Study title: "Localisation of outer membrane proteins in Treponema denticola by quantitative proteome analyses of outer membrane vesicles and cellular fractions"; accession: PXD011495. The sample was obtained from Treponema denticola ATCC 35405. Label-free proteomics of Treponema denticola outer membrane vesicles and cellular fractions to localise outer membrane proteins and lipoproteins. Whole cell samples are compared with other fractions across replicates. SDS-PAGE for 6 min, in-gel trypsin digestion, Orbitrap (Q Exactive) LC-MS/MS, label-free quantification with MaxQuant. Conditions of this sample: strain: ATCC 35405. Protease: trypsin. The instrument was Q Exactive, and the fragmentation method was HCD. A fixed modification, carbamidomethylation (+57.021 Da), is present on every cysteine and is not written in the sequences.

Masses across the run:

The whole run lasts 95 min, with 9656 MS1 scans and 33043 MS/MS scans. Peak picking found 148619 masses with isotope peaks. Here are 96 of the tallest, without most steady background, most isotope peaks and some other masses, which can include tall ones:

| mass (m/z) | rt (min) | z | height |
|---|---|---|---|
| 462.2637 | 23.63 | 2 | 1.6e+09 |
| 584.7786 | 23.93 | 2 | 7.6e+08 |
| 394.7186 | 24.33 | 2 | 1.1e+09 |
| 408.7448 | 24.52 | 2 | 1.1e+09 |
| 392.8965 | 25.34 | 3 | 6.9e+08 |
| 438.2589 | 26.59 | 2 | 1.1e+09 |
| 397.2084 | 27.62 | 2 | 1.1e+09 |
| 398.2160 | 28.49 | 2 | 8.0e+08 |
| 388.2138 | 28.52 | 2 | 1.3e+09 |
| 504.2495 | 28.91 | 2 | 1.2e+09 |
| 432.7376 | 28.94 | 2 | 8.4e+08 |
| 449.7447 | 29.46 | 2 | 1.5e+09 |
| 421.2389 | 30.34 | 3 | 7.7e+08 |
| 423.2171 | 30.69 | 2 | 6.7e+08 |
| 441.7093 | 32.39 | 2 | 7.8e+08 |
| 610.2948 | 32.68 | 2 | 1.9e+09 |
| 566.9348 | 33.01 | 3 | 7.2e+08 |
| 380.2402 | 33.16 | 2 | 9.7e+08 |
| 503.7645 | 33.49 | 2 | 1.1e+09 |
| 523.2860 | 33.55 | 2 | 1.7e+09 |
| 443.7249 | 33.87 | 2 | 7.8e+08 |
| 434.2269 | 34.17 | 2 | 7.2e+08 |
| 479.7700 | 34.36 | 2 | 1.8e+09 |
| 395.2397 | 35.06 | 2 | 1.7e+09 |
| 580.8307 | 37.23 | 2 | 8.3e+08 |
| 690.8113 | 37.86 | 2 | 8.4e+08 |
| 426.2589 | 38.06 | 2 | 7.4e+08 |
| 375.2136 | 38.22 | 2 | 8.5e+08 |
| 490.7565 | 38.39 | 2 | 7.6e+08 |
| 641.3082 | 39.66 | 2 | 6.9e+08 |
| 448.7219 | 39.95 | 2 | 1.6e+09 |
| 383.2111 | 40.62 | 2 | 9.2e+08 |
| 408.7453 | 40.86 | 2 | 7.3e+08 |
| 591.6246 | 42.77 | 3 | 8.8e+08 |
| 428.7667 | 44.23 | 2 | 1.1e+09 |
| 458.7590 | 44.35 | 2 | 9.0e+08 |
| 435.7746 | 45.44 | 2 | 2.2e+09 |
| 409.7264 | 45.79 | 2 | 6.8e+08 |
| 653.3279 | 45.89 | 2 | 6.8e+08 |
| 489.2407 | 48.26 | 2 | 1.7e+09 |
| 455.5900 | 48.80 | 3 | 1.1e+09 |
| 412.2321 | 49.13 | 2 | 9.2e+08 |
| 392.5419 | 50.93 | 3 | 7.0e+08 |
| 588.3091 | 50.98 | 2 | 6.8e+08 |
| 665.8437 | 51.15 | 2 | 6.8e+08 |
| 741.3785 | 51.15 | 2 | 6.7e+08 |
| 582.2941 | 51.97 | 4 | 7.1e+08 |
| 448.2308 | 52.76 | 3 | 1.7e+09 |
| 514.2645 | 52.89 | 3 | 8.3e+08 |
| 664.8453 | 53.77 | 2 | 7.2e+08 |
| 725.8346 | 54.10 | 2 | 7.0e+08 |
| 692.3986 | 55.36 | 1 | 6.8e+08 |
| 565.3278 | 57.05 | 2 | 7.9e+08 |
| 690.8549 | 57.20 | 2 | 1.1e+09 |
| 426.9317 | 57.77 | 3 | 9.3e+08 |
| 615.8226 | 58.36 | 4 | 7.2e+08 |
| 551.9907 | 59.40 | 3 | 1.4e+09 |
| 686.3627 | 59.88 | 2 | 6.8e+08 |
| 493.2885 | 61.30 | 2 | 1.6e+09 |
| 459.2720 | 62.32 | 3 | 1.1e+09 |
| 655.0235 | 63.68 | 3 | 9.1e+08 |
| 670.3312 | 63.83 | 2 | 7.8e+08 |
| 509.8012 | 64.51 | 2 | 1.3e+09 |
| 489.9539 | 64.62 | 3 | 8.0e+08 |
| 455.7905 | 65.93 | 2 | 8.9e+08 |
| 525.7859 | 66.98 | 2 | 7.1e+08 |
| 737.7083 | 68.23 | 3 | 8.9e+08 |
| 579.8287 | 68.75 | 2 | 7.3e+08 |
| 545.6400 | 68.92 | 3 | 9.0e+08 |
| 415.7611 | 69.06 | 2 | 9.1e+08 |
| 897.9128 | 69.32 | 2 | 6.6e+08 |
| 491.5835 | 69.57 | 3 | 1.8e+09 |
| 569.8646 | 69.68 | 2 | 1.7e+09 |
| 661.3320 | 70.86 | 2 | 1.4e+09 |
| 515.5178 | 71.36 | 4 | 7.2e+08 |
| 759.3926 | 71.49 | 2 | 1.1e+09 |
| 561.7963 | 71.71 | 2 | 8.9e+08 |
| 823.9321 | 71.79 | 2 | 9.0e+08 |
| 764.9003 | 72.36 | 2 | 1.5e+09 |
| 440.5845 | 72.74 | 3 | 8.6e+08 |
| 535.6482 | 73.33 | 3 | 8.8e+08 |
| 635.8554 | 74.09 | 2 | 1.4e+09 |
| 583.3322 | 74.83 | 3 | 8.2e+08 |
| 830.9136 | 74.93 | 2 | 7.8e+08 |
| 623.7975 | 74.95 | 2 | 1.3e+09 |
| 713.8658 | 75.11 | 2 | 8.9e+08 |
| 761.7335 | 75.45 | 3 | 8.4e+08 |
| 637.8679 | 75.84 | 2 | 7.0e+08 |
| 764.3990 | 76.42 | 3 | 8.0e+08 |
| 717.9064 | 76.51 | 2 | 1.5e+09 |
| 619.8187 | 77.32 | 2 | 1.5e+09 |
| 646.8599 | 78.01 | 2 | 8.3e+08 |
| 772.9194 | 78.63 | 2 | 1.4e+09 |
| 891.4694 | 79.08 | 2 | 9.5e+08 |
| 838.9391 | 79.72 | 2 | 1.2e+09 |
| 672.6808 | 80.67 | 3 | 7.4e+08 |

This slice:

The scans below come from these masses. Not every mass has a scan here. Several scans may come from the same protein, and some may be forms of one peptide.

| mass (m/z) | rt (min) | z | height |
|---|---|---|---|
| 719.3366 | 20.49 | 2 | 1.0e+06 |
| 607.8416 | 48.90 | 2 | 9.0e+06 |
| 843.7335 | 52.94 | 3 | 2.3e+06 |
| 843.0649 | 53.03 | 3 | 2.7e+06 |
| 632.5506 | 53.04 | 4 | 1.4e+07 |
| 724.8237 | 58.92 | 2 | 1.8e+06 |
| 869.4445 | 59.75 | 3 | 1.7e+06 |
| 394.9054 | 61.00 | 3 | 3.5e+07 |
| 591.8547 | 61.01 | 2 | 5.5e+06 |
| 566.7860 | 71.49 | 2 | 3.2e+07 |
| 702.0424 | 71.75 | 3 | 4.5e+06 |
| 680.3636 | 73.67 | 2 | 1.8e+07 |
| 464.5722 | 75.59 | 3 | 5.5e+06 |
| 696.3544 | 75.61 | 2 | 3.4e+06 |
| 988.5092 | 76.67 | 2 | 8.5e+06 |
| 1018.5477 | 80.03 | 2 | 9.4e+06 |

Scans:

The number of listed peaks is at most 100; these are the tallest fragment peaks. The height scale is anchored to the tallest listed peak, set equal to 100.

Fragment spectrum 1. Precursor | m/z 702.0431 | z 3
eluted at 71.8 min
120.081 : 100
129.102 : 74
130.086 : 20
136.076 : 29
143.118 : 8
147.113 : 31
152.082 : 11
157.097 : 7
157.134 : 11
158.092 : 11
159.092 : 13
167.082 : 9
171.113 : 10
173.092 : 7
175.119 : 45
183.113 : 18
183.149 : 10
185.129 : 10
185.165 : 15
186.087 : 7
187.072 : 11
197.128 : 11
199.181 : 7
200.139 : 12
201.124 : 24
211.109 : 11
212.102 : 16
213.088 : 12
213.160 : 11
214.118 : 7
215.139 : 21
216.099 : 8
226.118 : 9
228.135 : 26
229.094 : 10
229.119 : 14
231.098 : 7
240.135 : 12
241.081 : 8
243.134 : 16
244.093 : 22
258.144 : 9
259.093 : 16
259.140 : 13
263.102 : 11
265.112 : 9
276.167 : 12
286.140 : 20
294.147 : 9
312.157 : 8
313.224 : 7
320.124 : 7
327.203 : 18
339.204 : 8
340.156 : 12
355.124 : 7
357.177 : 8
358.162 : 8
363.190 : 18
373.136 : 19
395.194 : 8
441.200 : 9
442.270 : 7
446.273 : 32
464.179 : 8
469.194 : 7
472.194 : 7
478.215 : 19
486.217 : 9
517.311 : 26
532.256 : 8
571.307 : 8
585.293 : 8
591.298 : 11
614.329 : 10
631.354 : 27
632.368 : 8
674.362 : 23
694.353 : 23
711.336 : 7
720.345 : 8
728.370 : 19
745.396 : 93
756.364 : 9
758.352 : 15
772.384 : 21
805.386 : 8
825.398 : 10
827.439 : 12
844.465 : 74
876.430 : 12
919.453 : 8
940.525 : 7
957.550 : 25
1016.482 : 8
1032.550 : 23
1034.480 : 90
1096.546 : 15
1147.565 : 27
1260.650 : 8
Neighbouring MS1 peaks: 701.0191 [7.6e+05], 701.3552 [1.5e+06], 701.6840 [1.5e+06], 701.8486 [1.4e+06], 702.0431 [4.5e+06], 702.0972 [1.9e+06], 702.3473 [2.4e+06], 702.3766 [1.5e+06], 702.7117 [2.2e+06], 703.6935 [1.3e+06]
Candidate: KALEESGGFDILVNNAGITR
Estimated confidence: 99%
Source protein: 3-oxoacyl-[acyl-carrier-protein] reductase (fabG, Q73Q46)
Assignments:
  120.081 immonium F
  143.118 int(GI-CO)
  157.134 int(AL-CO)
  158.092 y1-NH3
  171.113 int(GI)
  175.119 y1
  183.113 b2-NH3
  185.129 int(AL)
  185.165 int(LV-CO)
  186.087 int(NA)
  197.128 int(IT-H2O)
  200.139 b2
  201.124 int(DI-CO)
  213.160 int(LV)
  214.118 int(VN)
  215.139 int(IT)
  229.094 int(NN)
  229.119 int(DI)
  231.098 int(EE-CO)
  241.081 int(EE-H2O)
  243.134 int(LE)
  259.093 int(EE)
  259.140 y2-NH3
  263.102 int(FD)
  276.167 y2
  313.224 b3
  320.124 int(GFD)
  327.203 int(LVN)
  442.270 b4
  446.273 y4
  517.311 y5
  571.307 b5
  614.329 y6-NH3
  631.354 y6
  728.370 y7-NH3
  745.396 y7
  772.384 b8
  827.439 y8-NH3
  844.465 y8
  919.453 b9
  940.525 y9-NH3
  957.550 y9
  1034.480 b10
  1147.565 b11
  1260.650 b12

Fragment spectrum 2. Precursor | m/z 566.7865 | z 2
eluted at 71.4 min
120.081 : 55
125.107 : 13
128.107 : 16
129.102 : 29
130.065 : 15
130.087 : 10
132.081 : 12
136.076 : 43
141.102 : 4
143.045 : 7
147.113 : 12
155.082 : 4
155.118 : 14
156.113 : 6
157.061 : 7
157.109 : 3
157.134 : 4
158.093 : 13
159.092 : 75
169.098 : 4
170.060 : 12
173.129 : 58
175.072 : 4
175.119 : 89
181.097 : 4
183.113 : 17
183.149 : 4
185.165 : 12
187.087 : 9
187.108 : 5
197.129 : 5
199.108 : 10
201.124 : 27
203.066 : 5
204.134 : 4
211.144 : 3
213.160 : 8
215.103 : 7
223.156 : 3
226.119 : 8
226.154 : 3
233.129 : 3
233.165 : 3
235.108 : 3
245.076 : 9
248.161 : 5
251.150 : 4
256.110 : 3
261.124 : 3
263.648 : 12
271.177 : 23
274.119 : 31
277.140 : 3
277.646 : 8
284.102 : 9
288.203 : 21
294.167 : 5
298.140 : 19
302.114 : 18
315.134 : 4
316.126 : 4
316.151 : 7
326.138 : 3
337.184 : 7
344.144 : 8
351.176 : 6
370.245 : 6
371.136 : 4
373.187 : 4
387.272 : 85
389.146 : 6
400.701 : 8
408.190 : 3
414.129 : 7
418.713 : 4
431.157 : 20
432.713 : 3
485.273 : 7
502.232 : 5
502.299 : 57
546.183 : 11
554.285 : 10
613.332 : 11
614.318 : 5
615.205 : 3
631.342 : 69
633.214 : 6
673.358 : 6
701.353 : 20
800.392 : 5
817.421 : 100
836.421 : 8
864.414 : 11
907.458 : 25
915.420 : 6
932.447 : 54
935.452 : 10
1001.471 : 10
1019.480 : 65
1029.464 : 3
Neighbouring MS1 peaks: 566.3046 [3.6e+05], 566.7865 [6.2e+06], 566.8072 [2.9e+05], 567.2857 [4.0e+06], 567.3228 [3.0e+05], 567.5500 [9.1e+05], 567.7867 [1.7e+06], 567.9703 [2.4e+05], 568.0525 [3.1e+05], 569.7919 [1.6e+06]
Candidate: LSDWEDVLR
Estimated confidence: 99%
Source protein: 3-oxoacyl-[acyl-carrier-protein] reductase (fabG, Q73Q46)
Assignments:
  157.109 y1-H2O
  158.093 y1-NH3
  159.092 immonium W
  173.129 a2
  175.072 int(SD-CO)
  175.119 y1
  183.113 b2-H2O
  185.165 int(VL-CO)
  187.108 int(DV-CO)
  201.124 b2
  203.066 int(SD)
  213.160 int(VL)
  215.103 int(DV)
  245.076 int(ED)
  271.177 y2-NH3
  274.119 int(DW-CO)
  288.203 y2
  298.140 b3-H2O
  302.114 int(DW)
  316.151 b3
  326.138 int(EDV-H2O)
  344.144 int(EDV)
  370.245 y3-NH3
  371.136 int(SDW-H2O)
  387.272 y3
  389.146 int(SDW)
  400.701 y6-NH3++
  431.157 int(DWE)
  485.273 y4-NH3
  502.232 b4
  502.299 y4
  546.183 int(DWED)
  613.332 y5-H2O
  614.318 y5-NH3
  631.342 y5
  800.392 y6-NH3
  817.421 y6
  915.420 y7-NH3
  932.447 y7
  1001.471 y8-H2O
  1019.480 y8

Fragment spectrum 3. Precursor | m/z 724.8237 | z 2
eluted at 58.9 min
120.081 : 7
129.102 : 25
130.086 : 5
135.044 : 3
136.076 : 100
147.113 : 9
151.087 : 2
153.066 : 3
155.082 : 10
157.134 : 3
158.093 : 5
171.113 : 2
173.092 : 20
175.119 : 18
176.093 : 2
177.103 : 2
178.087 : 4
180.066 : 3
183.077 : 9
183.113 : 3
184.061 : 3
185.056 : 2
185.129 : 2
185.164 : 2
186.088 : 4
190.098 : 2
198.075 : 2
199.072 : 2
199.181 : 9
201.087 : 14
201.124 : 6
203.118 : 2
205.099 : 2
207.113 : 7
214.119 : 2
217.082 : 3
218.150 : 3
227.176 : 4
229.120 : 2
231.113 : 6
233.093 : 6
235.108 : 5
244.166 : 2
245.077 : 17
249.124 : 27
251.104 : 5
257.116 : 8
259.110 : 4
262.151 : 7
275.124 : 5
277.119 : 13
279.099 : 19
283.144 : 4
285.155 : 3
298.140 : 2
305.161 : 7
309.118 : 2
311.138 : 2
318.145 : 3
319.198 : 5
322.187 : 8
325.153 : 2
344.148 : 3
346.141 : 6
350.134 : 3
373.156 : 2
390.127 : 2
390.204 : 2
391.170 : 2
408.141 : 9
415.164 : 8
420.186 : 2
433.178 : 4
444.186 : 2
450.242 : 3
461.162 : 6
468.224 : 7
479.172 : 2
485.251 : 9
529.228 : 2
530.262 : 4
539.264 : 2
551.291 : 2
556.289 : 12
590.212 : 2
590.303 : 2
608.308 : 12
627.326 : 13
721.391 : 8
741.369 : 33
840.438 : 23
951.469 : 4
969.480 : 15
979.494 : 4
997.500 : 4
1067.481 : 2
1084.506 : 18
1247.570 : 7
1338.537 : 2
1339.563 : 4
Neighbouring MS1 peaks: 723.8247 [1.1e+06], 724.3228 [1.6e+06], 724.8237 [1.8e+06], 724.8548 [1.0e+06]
Candidate: EAYDEVNAAYFR with an M+1 precursor
Estimated confidence: 90%
Source protein: Membrane protein, putative (TDE_1510, Q73MJ8)
Assignments:
  120.081 immonium F
  136.076 immonium Y
  158.093 y1-NH3
  173.092 a2
  175.119 y1
  183.077 b2-H2O
  186.088 int(NA)
  201.087 b2
  201.124 int(EV-CO)
  207.113 int(AY-CO)
  214.119 int(VN)
  217.082 int(DE-CO)
  229.120 int(EV)
  235.108 int(AY)
  245.077 int(DE)
  251.104 int(YD-CO)
  279.099 int(YD)
  283.144 int(YF-CO)
  285.155 int(VNA)
  305.161 y2-NH3
  311.138 int(YF)
  322.187 y2
  344.148 int(DEV)
  346.141 b3-H2O
  350.134 int(AYD)
  390.127 int(YDE-H2O)
  408.141 int(YDE)
  420.186 int(NAAY)
  468.224 y3-NH3
  485.251 y3
  539.264 y4-NH3
  556.289 y4
  590.212 b5-H2O
  627.326 y5
  741.369 y6
  840.438 y7
  951.469 y8-H2O
  969.480 y8
  1067.481 y9-NH3
  1084.506 y9
  1247.570 y10

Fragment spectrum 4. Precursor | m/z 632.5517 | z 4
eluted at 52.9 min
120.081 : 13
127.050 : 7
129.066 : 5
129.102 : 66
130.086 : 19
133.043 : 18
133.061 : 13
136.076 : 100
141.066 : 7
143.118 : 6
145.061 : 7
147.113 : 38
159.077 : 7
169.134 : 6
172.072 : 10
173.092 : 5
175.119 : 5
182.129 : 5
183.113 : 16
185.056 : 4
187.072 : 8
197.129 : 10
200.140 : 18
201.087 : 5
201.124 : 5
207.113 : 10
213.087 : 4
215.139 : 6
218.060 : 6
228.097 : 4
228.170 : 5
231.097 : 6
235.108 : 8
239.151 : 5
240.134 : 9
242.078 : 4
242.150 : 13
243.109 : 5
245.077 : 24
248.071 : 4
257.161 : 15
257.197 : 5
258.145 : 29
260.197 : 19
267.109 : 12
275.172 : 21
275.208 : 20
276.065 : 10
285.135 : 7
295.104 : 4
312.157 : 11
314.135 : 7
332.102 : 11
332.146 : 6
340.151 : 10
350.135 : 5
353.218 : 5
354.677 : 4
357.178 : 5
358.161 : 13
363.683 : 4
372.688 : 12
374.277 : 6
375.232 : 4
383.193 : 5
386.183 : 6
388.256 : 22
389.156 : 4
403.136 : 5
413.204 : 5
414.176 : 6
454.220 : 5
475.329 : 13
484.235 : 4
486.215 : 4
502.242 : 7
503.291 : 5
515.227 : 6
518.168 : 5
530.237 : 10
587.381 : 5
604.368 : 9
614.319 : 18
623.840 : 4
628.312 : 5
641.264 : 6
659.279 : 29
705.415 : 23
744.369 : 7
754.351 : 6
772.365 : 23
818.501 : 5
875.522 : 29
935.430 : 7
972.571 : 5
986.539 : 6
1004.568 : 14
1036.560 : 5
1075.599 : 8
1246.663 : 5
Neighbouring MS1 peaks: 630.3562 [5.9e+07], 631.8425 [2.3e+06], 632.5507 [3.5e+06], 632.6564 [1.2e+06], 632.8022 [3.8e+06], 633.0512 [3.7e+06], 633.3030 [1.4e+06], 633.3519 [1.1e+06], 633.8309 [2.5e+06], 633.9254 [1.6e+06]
Candidate: GSTFHEIYADCGNAEGLTETVKK
Estimated confidence: 99%
Source protein: 3-oxoacyl-[acyl-carrier-protein] reductase (fabG, Q73Q46)
Assignments:
  120.081 immonium F
  127.050 b2-H2O
  129.102 y1-H2O
  130.086 y1-NH3
  133.043 immonium C(cam)
  136.076 immonium Y
  145.061 b2
  147.113 y1
  228.097 b3-H2O
  243.109 int(GNA)
  257.197 y2-H2O
  275.208 y2
  314.135 int(TET-H2O)
  332.102 int(CGN)
  332.146 int(TET)
  350.135 int(YAD)
  374.277 y3
  386.183 int(TFH)
  414.176 int(FHE)
  475.329 y4
  502.242 a5
  515.227 int(TFHE)
  530.237 b5
  604.368 y5
  623.840 y12++
  641.264 b11++
  659.279 b6
  705.415 y6
  744.369 a7
  754.351 b7-H2O
  772.365 b7
  818.501 y7
  875.522 y8
  935.430 b8
  1004.568 y9
  1075.599 y10
  1246.663 y12

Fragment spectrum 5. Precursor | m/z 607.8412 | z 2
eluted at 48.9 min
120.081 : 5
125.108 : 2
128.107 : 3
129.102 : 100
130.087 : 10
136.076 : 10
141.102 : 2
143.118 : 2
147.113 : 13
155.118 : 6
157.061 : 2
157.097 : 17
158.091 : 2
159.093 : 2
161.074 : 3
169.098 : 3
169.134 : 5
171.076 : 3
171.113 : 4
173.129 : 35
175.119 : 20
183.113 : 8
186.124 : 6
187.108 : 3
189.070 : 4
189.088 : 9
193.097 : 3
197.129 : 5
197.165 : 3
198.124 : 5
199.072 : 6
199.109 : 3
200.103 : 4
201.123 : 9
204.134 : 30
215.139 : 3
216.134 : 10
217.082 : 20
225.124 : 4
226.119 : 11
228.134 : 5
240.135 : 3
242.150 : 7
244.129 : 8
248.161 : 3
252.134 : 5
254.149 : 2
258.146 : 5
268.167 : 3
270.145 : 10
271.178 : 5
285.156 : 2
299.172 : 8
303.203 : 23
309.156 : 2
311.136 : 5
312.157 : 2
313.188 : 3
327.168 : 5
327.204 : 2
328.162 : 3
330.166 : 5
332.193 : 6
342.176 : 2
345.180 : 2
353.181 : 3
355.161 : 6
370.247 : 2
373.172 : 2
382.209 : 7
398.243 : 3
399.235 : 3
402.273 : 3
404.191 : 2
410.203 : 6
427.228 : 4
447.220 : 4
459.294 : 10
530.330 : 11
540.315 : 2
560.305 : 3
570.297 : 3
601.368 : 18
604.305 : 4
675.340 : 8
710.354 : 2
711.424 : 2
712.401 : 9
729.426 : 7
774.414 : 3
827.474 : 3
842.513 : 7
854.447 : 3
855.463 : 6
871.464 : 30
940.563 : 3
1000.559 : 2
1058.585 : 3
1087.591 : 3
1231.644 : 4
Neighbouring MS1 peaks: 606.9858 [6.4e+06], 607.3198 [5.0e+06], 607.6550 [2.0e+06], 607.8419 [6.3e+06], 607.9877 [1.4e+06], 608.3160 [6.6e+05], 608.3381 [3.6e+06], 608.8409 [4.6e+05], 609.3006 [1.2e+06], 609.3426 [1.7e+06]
Candidate: GVSELQAAGVVGK
Estimated confidence: 99%
Source protein: Membrane protein, putative (TDE_1510, Q73MJ8)
Assignments:
  129.102 a2
  130.087 y1-NH3
  147.113 y1
  157.097 b2
  186.124 y2-H2O
  187.108 y2-NH3
  189.088 int(SE-CO)
  199.072 int(SE-H2O)
  200.103 int(QA)
  204.134 y2
  216.134 a3
  217.082 int(SE)
  226.119 b3-H2O
  228.134 int(AGV)
  242.150 int(LQ)
  244.129 b3
  299.172 int(AAGV)
  303.203 y3
  312.157 int(SEL-H2O)
  313.188 int(LQA)
  327.204 int(AGVV)
  328.162 int(QAAG)
  330.166 int(SEL)
  345.180 a4
  355.161 b4-H2O
  373.172 b4
  402.273 y4
  459.294 y5
  530.330 y6
  601.368 y7
  712.401 y8-NH3
  729.426 y8
  842.513 y9
  1058.585 y11

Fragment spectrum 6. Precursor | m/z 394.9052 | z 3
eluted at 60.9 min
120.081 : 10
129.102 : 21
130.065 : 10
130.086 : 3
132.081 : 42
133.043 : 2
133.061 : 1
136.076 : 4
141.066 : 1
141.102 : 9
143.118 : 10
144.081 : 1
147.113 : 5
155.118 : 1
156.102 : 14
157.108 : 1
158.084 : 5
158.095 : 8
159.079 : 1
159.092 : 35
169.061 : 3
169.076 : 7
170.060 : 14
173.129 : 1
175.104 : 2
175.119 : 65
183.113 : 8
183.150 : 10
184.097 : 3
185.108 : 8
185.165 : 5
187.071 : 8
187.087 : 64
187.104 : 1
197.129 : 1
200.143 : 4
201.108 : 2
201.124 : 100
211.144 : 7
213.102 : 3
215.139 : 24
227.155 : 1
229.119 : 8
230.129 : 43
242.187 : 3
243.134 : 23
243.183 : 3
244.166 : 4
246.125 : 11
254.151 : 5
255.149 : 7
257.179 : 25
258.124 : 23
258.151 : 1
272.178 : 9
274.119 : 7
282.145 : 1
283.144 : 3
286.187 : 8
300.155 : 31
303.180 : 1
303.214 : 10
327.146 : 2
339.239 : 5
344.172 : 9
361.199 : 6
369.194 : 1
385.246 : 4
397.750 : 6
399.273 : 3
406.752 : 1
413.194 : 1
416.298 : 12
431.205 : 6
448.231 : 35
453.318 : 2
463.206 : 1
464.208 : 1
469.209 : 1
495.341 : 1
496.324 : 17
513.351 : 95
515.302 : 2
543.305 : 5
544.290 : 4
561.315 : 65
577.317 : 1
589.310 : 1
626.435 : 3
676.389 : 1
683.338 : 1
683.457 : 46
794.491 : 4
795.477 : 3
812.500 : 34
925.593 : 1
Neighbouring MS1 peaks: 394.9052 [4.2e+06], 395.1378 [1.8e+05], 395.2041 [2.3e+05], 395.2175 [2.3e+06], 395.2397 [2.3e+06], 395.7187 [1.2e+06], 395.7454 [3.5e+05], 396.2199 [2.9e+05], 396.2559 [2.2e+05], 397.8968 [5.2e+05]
Candidate: AWIEGIPLKR
Estimated confidence: 99%
Source protein: 3-oxoacyl-[acyl-carrier-protein] reductase (fabG, Q73Q46)
Assignments:
  157.108 y1-H2O
  158.095 y1-NH3
  159.092 immonium W
  175.119 y1
  230.129 a2
  257.179 y4++
  258.124 b2
  282.145 int(IEG-H2O)
  286.187 y2-NH3
  300.155 int(IEG)
  303.214 y2
  339.239 int(PLK)
  397.750 y7-H2O++
  399.273 y3-NH3
  406.752 y7++
  416.298 y3
  495.341 y4-H2O
  496.324 y4-NH3
  513.351 y4
  626.435 y5
  683.457 y6
  794.491 y7-H2O
  795.477 y7-NH3
  812.500 y7
  925.593 y8

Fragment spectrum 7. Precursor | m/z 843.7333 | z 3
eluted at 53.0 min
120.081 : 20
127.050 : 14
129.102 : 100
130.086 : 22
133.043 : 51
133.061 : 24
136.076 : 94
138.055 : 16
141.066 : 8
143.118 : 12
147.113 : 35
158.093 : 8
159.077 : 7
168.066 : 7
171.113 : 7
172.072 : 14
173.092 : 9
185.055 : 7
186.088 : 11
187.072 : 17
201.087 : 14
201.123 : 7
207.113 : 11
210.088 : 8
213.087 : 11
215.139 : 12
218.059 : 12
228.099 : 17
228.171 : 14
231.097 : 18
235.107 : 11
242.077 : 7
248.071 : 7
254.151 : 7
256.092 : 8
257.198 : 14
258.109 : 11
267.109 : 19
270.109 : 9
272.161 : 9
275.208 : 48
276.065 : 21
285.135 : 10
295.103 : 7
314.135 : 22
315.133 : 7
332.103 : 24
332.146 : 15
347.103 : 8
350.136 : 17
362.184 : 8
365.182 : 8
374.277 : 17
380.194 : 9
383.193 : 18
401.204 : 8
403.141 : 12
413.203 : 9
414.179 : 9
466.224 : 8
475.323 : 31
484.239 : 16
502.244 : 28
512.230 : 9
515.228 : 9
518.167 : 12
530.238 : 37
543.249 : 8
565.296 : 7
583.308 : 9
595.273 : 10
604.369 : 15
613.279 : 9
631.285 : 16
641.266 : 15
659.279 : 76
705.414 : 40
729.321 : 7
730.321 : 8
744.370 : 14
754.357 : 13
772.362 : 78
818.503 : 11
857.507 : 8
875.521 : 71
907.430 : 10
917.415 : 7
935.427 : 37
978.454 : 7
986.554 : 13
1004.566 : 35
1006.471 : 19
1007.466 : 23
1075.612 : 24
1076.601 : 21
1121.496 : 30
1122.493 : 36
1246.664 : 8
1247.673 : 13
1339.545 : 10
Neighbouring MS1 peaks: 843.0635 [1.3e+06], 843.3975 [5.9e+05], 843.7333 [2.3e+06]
Candidate: GSTFHEIYADCGNAEGLTETVKK with an M+2 precursor
Estimated confidence: 99%
Source protein: 3-oxoacyl-[acyl-carrier-protein] reductase (fabG, Q73Q46)
Assignments:
  120.081 immonium F
  127.050 b2-H2O
  129.102 y1-H2O
  130.086 y1-NH3
  133.043 immonium C(cam)
  136.076 immonium Y
  143.118 int(GL-CO)
  147.113 y1
  158.093 int(NA-CO)
  159.077 int(AD-CO)
  171.113 int(GL)
  172.072 int(GN)
  173.092 int(AE-CO)
  186.088 int(NA)
  187.072 int(AD)
  201.087 int(AE)
  201.123 int(TV)
  207.113 int(YA-CO)
  213.087 int(TE-H2O)
  215.139 int(LT)
  218.059 int(CG)
  228.099 b3-H2O
  228.171 int(VK)
  231.097 int(TE)
  235.107 int(YA)
  248.071 int(DC-CO)
  254.151 int(GLT-H2O)
  257.198 y2-H2O
  258.109 int(AEG)
  267.109 int(HE)
  272.161 int(GLT)
  275.208 y2
  276.065 int(DC)
  285.135 int(FH)
  314.135 int(TET-H2O)
  332.103 int(CGN)
  332.146 int(TET)
  347.103 int(ADC)
  350.136 int(YAD)
  362.184 int(HEI-H2O)
  374.277 y3
  380.194 int(HEI)
  401.204 int(EGLT)
  403.141 int(CGNA)
  414.179 int(FHE)
  475.323 y4
  502.244 a5
  512.230 b5-H2O
  515.228 int(TFHE)
  530.238 b5
  604.369 y5
  631.285 a6
  641.266 b11++
  659.279 b6
  705.414 y6
  744.370 a7
  754.357 b7-H2O
  772.362 b7
  818.503 y7
  857.507 y8-H2O
  875.521 y8
  907.430 a8
  917.415 b8-H2O
  935.427 b8
  986.554 y9-H2O
  1004.566 y9
  1006.471 b9
  1007.466 b9 isotope
  1075.612 y10
  1121.496 b10
  1122.493 b10 isotope
  1246.664 y12
  1247.673 y12 isotope

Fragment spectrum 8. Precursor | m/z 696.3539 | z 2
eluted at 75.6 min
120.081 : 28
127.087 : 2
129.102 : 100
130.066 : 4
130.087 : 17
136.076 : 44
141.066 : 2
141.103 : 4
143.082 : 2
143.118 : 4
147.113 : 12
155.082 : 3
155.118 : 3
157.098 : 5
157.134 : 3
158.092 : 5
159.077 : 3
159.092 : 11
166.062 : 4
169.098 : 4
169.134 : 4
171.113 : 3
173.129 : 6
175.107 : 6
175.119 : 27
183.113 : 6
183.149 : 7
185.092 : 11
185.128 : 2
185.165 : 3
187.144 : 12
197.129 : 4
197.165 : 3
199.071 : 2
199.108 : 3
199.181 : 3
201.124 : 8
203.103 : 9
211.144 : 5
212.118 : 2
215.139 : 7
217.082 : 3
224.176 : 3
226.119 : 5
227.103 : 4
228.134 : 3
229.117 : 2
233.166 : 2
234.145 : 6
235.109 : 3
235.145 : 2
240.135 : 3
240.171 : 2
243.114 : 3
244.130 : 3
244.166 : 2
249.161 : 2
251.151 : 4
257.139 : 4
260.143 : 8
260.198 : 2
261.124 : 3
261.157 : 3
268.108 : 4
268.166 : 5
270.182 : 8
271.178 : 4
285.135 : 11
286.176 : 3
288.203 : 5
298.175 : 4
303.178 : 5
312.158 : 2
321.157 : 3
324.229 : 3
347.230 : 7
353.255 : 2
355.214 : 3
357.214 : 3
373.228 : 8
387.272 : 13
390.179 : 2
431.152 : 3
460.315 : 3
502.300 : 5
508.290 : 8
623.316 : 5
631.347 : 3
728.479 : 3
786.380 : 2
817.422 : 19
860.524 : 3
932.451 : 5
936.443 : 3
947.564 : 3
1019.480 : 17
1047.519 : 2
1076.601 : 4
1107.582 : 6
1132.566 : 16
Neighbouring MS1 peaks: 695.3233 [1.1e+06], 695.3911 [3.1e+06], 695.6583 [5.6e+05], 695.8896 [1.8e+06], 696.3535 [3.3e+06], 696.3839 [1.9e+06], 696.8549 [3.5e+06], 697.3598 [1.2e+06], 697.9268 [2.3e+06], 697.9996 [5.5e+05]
Against scan 2, this peptide measures about 259.13 Da heavier. The peaks in common include that scan's y1, y2, y3, y4, y5, y6, y7 and y8.
Candidate: MKLSDWEDVLR
Estimated confidence: 99%
Source protein: 3-oxoacyl-[acyl-carrier-protein] reductase (fabG, Q73Q46)
Assignments:
  158.092 y1-NH3
  159.092 immonium W
  175.119 y1
  243.114 b2-NH3
  260.143 b2
  271.178 y2-NH3
  288.203 y2
  355.214 b3-H2O
  373.228 b3
  387.272 y3
  502.300 y4
  631.347 y5
  817.422 y6
  932.451 y7
  1019.480 y8
  1132.566 y9

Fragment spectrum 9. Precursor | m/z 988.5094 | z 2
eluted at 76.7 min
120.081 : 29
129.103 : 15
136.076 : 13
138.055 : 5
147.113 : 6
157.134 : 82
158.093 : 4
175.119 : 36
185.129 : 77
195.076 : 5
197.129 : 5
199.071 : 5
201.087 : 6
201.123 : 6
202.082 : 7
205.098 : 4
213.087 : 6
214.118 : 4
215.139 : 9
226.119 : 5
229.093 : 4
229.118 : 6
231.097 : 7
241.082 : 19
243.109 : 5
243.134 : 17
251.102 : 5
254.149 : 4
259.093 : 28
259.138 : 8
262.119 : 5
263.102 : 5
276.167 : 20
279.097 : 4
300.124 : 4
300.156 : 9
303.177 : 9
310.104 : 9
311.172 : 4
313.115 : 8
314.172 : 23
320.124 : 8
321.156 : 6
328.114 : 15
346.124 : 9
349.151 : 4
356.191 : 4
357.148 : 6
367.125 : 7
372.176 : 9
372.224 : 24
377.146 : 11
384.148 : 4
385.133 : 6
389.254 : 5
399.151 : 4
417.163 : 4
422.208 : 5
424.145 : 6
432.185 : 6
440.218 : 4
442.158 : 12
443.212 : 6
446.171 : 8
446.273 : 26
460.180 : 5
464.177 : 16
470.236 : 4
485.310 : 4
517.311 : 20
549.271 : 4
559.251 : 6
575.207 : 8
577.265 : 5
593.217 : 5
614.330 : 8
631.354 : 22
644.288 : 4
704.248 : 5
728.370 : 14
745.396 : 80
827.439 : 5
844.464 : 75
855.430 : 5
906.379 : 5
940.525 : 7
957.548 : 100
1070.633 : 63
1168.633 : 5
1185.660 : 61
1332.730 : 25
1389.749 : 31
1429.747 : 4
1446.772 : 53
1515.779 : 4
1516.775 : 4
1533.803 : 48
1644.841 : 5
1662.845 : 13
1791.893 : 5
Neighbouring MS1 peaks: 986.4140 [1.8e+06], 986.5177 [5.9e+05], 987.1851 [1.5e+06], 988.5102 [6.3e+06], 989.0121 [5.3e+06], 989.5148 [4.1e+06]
Relative to scan 1, the neutral mass is about 128.10 Da lighter. The peaks in common include scan 1's y1, y2, y4, y5, y6, y7, y8 and y9. Moved by the same mass: that scan's b4 to 314.172 (b3 here), b5 to 443.212 (b4 here), b8 to 644.288 (b7 here), b10 to 906.379 (b9 here).
Candidate: ALEESGGFDILVNNAGITR
Estimated confidence: 99%
Source protein: 3-oxoacyl-[acyl-carrier-protein] reductase (fabG, Q73Q46)
Assignments:
  120.081 immonium F
  157.134 a2
  158.093 y1-NH3
  175.119 y1
  185.129 b2
  197.129 int(IT-H2O)
  201.123 int(DI-CO)
  202.082 int(SGG)
  205.098 int(GF)
  214.118 int(VN)
  215.139 int(IT)
  229.093 int(NN)
  229.118 int(DI)
  231.097 int(EE-CO)
  241.082 int(EE-H2O)
  243.109 int(NAG)
  243.134 int(LE)
  259.093 int(EE)
  259.138 y2-NH3
  262.119 int(GGF)
  263.102 int(FD)
  276.167 y2
  314.172 b3
  320.124 int(GFD)
  328.114 int(EES-H2O)
  346.124 int(EES)
  349.151 int(SGGF)
  356.191 int(NAGI)
  372.176 int(LEE)
  372.224 y3-NH3
  377.146 int(GGFD)
  389.254 y3
  443.212 b4
  446.273 y4
  517.311 y5
  614.330 y6-NH3
  631.354 y6
  644.288 b7
  728.370 y7-NH3
  745.396 y7
  827.439 y8-NH3
  844.464 y8
  906.379 b9
  940.525 y9-NH3
  957.548 y9
  1070.633 y10
  1168.633 y11-NH3
  1185.660 y11
  1332.730 y12
  1389.749 y13
  1429.747 y14-NH3
  1446.772 y14
  1515.779 y15-H2O
  1516.775 y15-NH3
  1533.803 y15
  1644.841 y16-H2O
  1662.845 y16
  1791.893 y17

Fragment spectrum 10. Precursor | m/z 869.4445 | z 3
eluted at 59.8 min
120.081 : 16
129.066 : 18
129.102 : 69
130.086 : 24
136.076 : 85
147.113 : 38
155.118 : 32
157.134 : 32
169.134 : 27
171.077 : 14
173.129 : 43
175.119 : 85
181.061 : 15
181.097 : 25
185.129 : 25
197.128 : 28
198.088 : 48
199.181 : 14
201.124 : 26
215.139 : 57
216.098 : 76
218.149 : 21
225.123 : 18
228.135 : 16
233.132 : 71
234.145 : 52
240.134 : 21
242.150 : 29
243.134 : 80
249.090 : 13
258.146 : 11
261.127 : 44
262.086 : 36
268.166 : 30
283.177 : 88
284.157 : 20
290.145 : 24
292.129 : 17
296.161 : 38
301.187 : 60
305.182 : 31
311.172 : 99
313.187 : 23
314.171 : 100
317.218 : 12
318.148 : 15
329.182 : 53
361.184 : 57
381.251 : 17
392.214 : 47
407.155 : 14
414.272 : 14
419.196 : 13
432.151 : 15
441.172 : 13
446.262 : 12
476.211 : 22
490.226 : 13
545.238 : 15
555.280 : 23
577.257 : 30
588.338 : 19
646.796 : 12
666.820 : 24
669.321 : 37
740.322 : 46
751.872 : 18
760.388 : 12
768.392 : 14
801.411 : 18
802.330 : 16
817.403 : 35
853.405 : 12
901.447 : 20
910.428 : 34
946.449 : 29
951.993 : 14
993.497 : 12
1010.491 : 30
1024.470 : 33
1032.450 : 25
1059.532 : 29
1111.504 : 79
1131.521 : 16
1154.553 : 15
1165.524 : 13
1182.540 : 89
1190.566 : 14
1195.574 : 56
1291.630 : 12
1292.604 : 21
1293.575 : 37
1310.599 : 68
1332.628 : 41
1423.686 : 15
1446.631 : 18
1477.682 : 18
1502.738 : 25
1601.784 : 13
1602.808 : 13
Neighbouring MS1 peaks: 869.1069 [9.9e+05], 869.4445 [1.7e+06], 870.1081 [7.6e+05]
Candidate: AGSIINM(ox)TSIVGLHGQGGQVNYSASK with an M+1 precursor
Estimated confidence: 98%
Source protein: 3-oxoacyl-[acyl-carrier-protein] reductase (fabG, Q73Q46)
Assignments:
  129.066 b2
  129.102 y1-H2O
  130.086 y1-NH3
  136.076 immonium Y
  147.113 y1
  198.088 b3-H2O
  216.098 b3
  234.145 y2
  240.134 int(GSI-H2O)
  258.146 int(GSI)
  301.187 a4
  305.182 y3
  311.172 b4-H2O
  329.182 b4
  392.214 y4
  555.280 y5
  666.820 y13++
  669.321 y6
  751.872 y15++
  768.392 y7
  801.411 y16++
  951.993 y19++
  1010.491 y10
  1195.574 y12
  1332.628 y13
  1502.738 y15

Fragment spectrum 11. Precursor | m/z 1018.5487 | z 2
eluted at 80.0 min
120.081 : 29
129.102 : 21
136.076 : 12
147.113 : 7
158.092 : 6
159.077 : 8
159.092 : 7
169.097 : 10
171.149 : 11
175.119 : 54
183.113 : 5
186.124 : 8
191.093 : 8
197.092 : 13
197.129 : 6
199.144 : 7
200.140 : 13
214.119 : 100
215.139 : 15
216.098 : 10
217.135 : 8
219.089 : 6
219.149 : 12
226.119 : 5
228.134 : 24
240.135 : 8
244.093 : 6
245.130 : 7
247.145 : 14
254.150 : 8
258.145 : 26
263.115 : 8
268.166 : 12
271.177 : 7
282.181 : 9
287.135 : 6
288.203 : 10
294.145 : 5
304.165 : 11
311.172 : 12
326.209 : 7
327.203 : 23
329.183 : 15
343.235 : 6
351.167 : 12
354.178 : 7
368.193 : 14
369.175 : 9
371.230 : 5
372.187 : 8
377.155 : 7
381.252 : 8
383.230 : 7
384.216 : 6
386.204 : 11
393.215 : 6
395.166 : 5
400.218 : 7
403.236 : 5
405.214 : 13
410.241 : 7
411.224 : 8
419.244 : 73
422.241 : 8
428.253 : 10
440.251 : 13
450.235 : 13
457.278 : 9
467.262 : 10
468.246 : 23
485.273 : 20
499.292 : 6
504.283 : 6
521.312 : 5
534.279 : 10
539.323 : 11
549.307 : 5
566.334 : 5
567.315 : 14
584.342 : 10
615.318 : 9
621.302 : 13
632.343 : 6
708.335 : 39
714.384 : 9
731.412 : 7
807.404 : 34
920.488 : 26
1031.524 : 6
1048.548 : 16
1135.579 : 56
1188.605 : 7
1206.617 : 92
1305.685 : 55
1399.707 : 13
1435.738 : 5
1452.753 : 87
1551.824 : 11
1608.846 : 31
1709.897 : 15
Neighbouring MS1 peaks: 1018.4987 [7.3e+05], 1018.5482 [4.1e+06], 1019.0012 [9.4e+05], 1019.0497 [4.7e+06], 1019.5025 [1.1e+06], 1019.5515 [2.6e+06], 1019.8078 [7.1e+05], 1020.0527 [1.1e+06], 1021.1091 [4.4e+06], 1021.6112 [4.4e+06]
Candidate: VNLTGVFVASQIVSSDMIR
Estimated confidence: 98%
Source protein: 3-oxoacyl-[acyl-carrier-protein] reductase (fabG, Q73Q46)
Assignments:
  120.081 immonium F
  158.092 y1-NH3
  159.077 int(TG)
  175.119 y1
  186.124 a2
  197.092 b2-NH3
  197.129 int(LT-H2O)
  200.140 int(NL-CO)
  214.119 b2
  215.139 int(LT)
  216.098 int(SQ)
  219.149 int(VF-CO)
  228.134 int(NL)
  240.135 int(TGV-H2O)
  247.145 int(VF)
  258.145 int(TGV)
  271.177 y2-NH3
  287.135 int(ASQ)
  288.203 y2
  304.165 int(GVF)
  311.172 int(NLT-H2O)
  327.203 b3
  329.183 int(NLT)
  371.230 int(LTGV)
  386.204 int(NLTG)
  400.218 int(ASQI)
  403.236 int(GVFV)
  405.214 int(TGVF)
  410.241 b4-H2O
  411.224 b4-NH3
  419.244 y3
  428.253 b4
  457.278 a5
  467.262 b5-H2O
  468.246 b5-NH3
  485.273 b5
  566.334 b6-H2O
  567.315 b6-NH3
  584.342 b6
  621.302 y5
  708.335 y6
  714.384 b7-NH3
  731.412 b7
  807.404 y7
  920.488 y8
  1031.524 y9-NH3
  1048.548 y9
  1135.579 y10
  1188.605 y11-H2O
  1206.617 y11
  1305.685 y12
  1435.738 y13-NH3
  1452.753 y13
  1551.824 y14
  1608.846 y15
  1709.897 y16

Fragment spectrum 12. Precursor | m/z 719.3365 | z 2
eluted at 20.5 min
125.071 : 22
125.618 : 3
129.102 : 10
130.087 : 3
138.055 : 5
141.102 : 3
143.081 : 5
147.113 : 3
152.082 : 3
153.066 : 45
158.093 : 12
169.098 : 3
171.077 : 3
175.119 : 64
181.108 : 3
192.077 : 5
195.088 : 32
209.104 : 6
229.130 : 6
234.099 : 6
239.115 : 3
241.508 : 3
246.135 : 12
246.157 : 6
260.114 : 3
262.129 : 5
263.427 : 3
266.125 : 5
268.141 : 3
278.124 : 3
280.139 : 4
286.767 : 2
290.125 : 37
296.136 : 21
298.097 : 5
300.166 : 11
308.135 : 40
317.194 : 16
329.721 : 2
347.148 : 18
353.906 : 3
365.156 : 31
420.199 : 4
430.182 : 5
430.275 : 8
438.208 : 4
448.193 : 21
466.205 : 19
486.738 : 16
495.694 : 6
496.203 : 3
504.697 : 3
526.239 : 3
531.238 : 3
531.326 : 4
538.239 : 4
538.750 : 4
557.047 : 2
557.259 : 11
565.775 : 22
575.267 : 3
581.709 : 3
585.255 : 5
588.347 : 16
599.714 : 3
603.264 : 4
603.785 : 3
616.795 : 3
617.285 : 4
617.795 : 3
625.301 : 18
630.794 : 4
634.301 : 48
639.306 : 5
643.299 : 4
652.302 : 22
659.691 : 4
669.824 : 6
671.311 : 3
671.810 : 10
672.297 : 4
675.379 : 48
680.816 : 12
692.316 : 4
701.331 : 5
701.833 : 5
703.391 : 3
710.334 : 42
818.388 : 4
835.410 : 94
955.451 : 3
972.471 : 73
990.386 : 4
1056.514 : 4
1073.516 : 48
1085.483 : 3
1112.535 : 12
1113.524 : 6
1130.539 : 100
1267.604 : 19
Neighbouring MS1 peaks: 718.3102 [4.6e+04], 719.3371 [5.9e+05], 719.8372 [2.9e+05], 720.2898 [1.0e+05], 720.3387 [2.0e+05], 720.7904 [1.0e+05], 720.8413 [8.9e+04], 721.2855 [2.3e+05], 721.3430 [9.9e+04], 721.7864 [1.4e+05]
Candidate: no reliable match

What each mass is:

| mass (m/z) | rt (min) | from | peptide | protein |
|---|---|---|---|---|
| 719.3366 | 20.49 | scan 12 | not assigned | - |
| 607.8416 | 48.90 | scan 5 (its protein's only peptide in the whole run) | GVSELQAAGVVGK | Membrane protein, putative (Q73MJ8) (rests on one peptide) |
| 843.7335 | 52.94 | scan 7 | GSTFHEIYADCGNAEGLTETVKK with an M+2 precursor | fabG |
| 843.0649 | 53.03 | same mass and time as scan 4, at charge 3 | GSTFHEIYADCGNAEGLTETVKK | fabG |
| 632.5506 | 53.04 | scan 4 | GSTFHEIYADCGNAEGLTETVKK | fabG |
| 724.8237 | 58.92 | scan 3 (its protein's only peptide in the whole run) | EAYDEVNAAYFR with an M+1 precursor | Membrane protein, putative (Q73MJ8) (rests on one peptide) |
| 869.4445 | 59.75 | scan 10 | AGSIINM(ox)TSIVGLHGQGGQVNYSASK with an M+1 precursor | fabG |
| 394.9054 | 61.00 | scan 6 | AWIEGIPLKR | fabG |
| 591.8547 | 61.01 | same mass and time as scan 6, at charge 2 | AWIEGIPLKR | fabG |
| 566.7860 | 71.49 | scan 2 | LSDWEDVLR | fabG |
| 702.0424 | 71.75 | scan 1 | KALEESGGFDILVNNAGITR | fabG |
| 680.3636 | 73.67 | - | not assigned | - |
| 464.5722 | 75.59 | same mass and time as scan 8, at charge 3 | MKLSDWEDVLR | fabG |
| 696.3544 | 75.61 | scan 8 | MKLSDWEDVLR | fabG |
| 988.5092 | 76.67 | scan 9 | ALEESGGFDILVNNAGITR | fabG |
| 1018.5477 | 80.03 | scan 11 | VNLTGVFVASQIVSSDMIR | fabG |

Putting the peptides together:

- Scans 1, 2, 4, 6, 7, 8, 9, 10 and 11: 8 peptides of 3-oxoacyl-[acyl-carrier-protein] reductase (fabG, Q73Q46). These scans cover residues 54-95, 102-131, 134-159 and 203-212 of its 247 residues.
- Scans 3 and 5: 2 peptides of Membrane protein, putative (TDE_1510, Q73MJ8). These scans cover residues 59-70 and 350-362 of its 422 residues.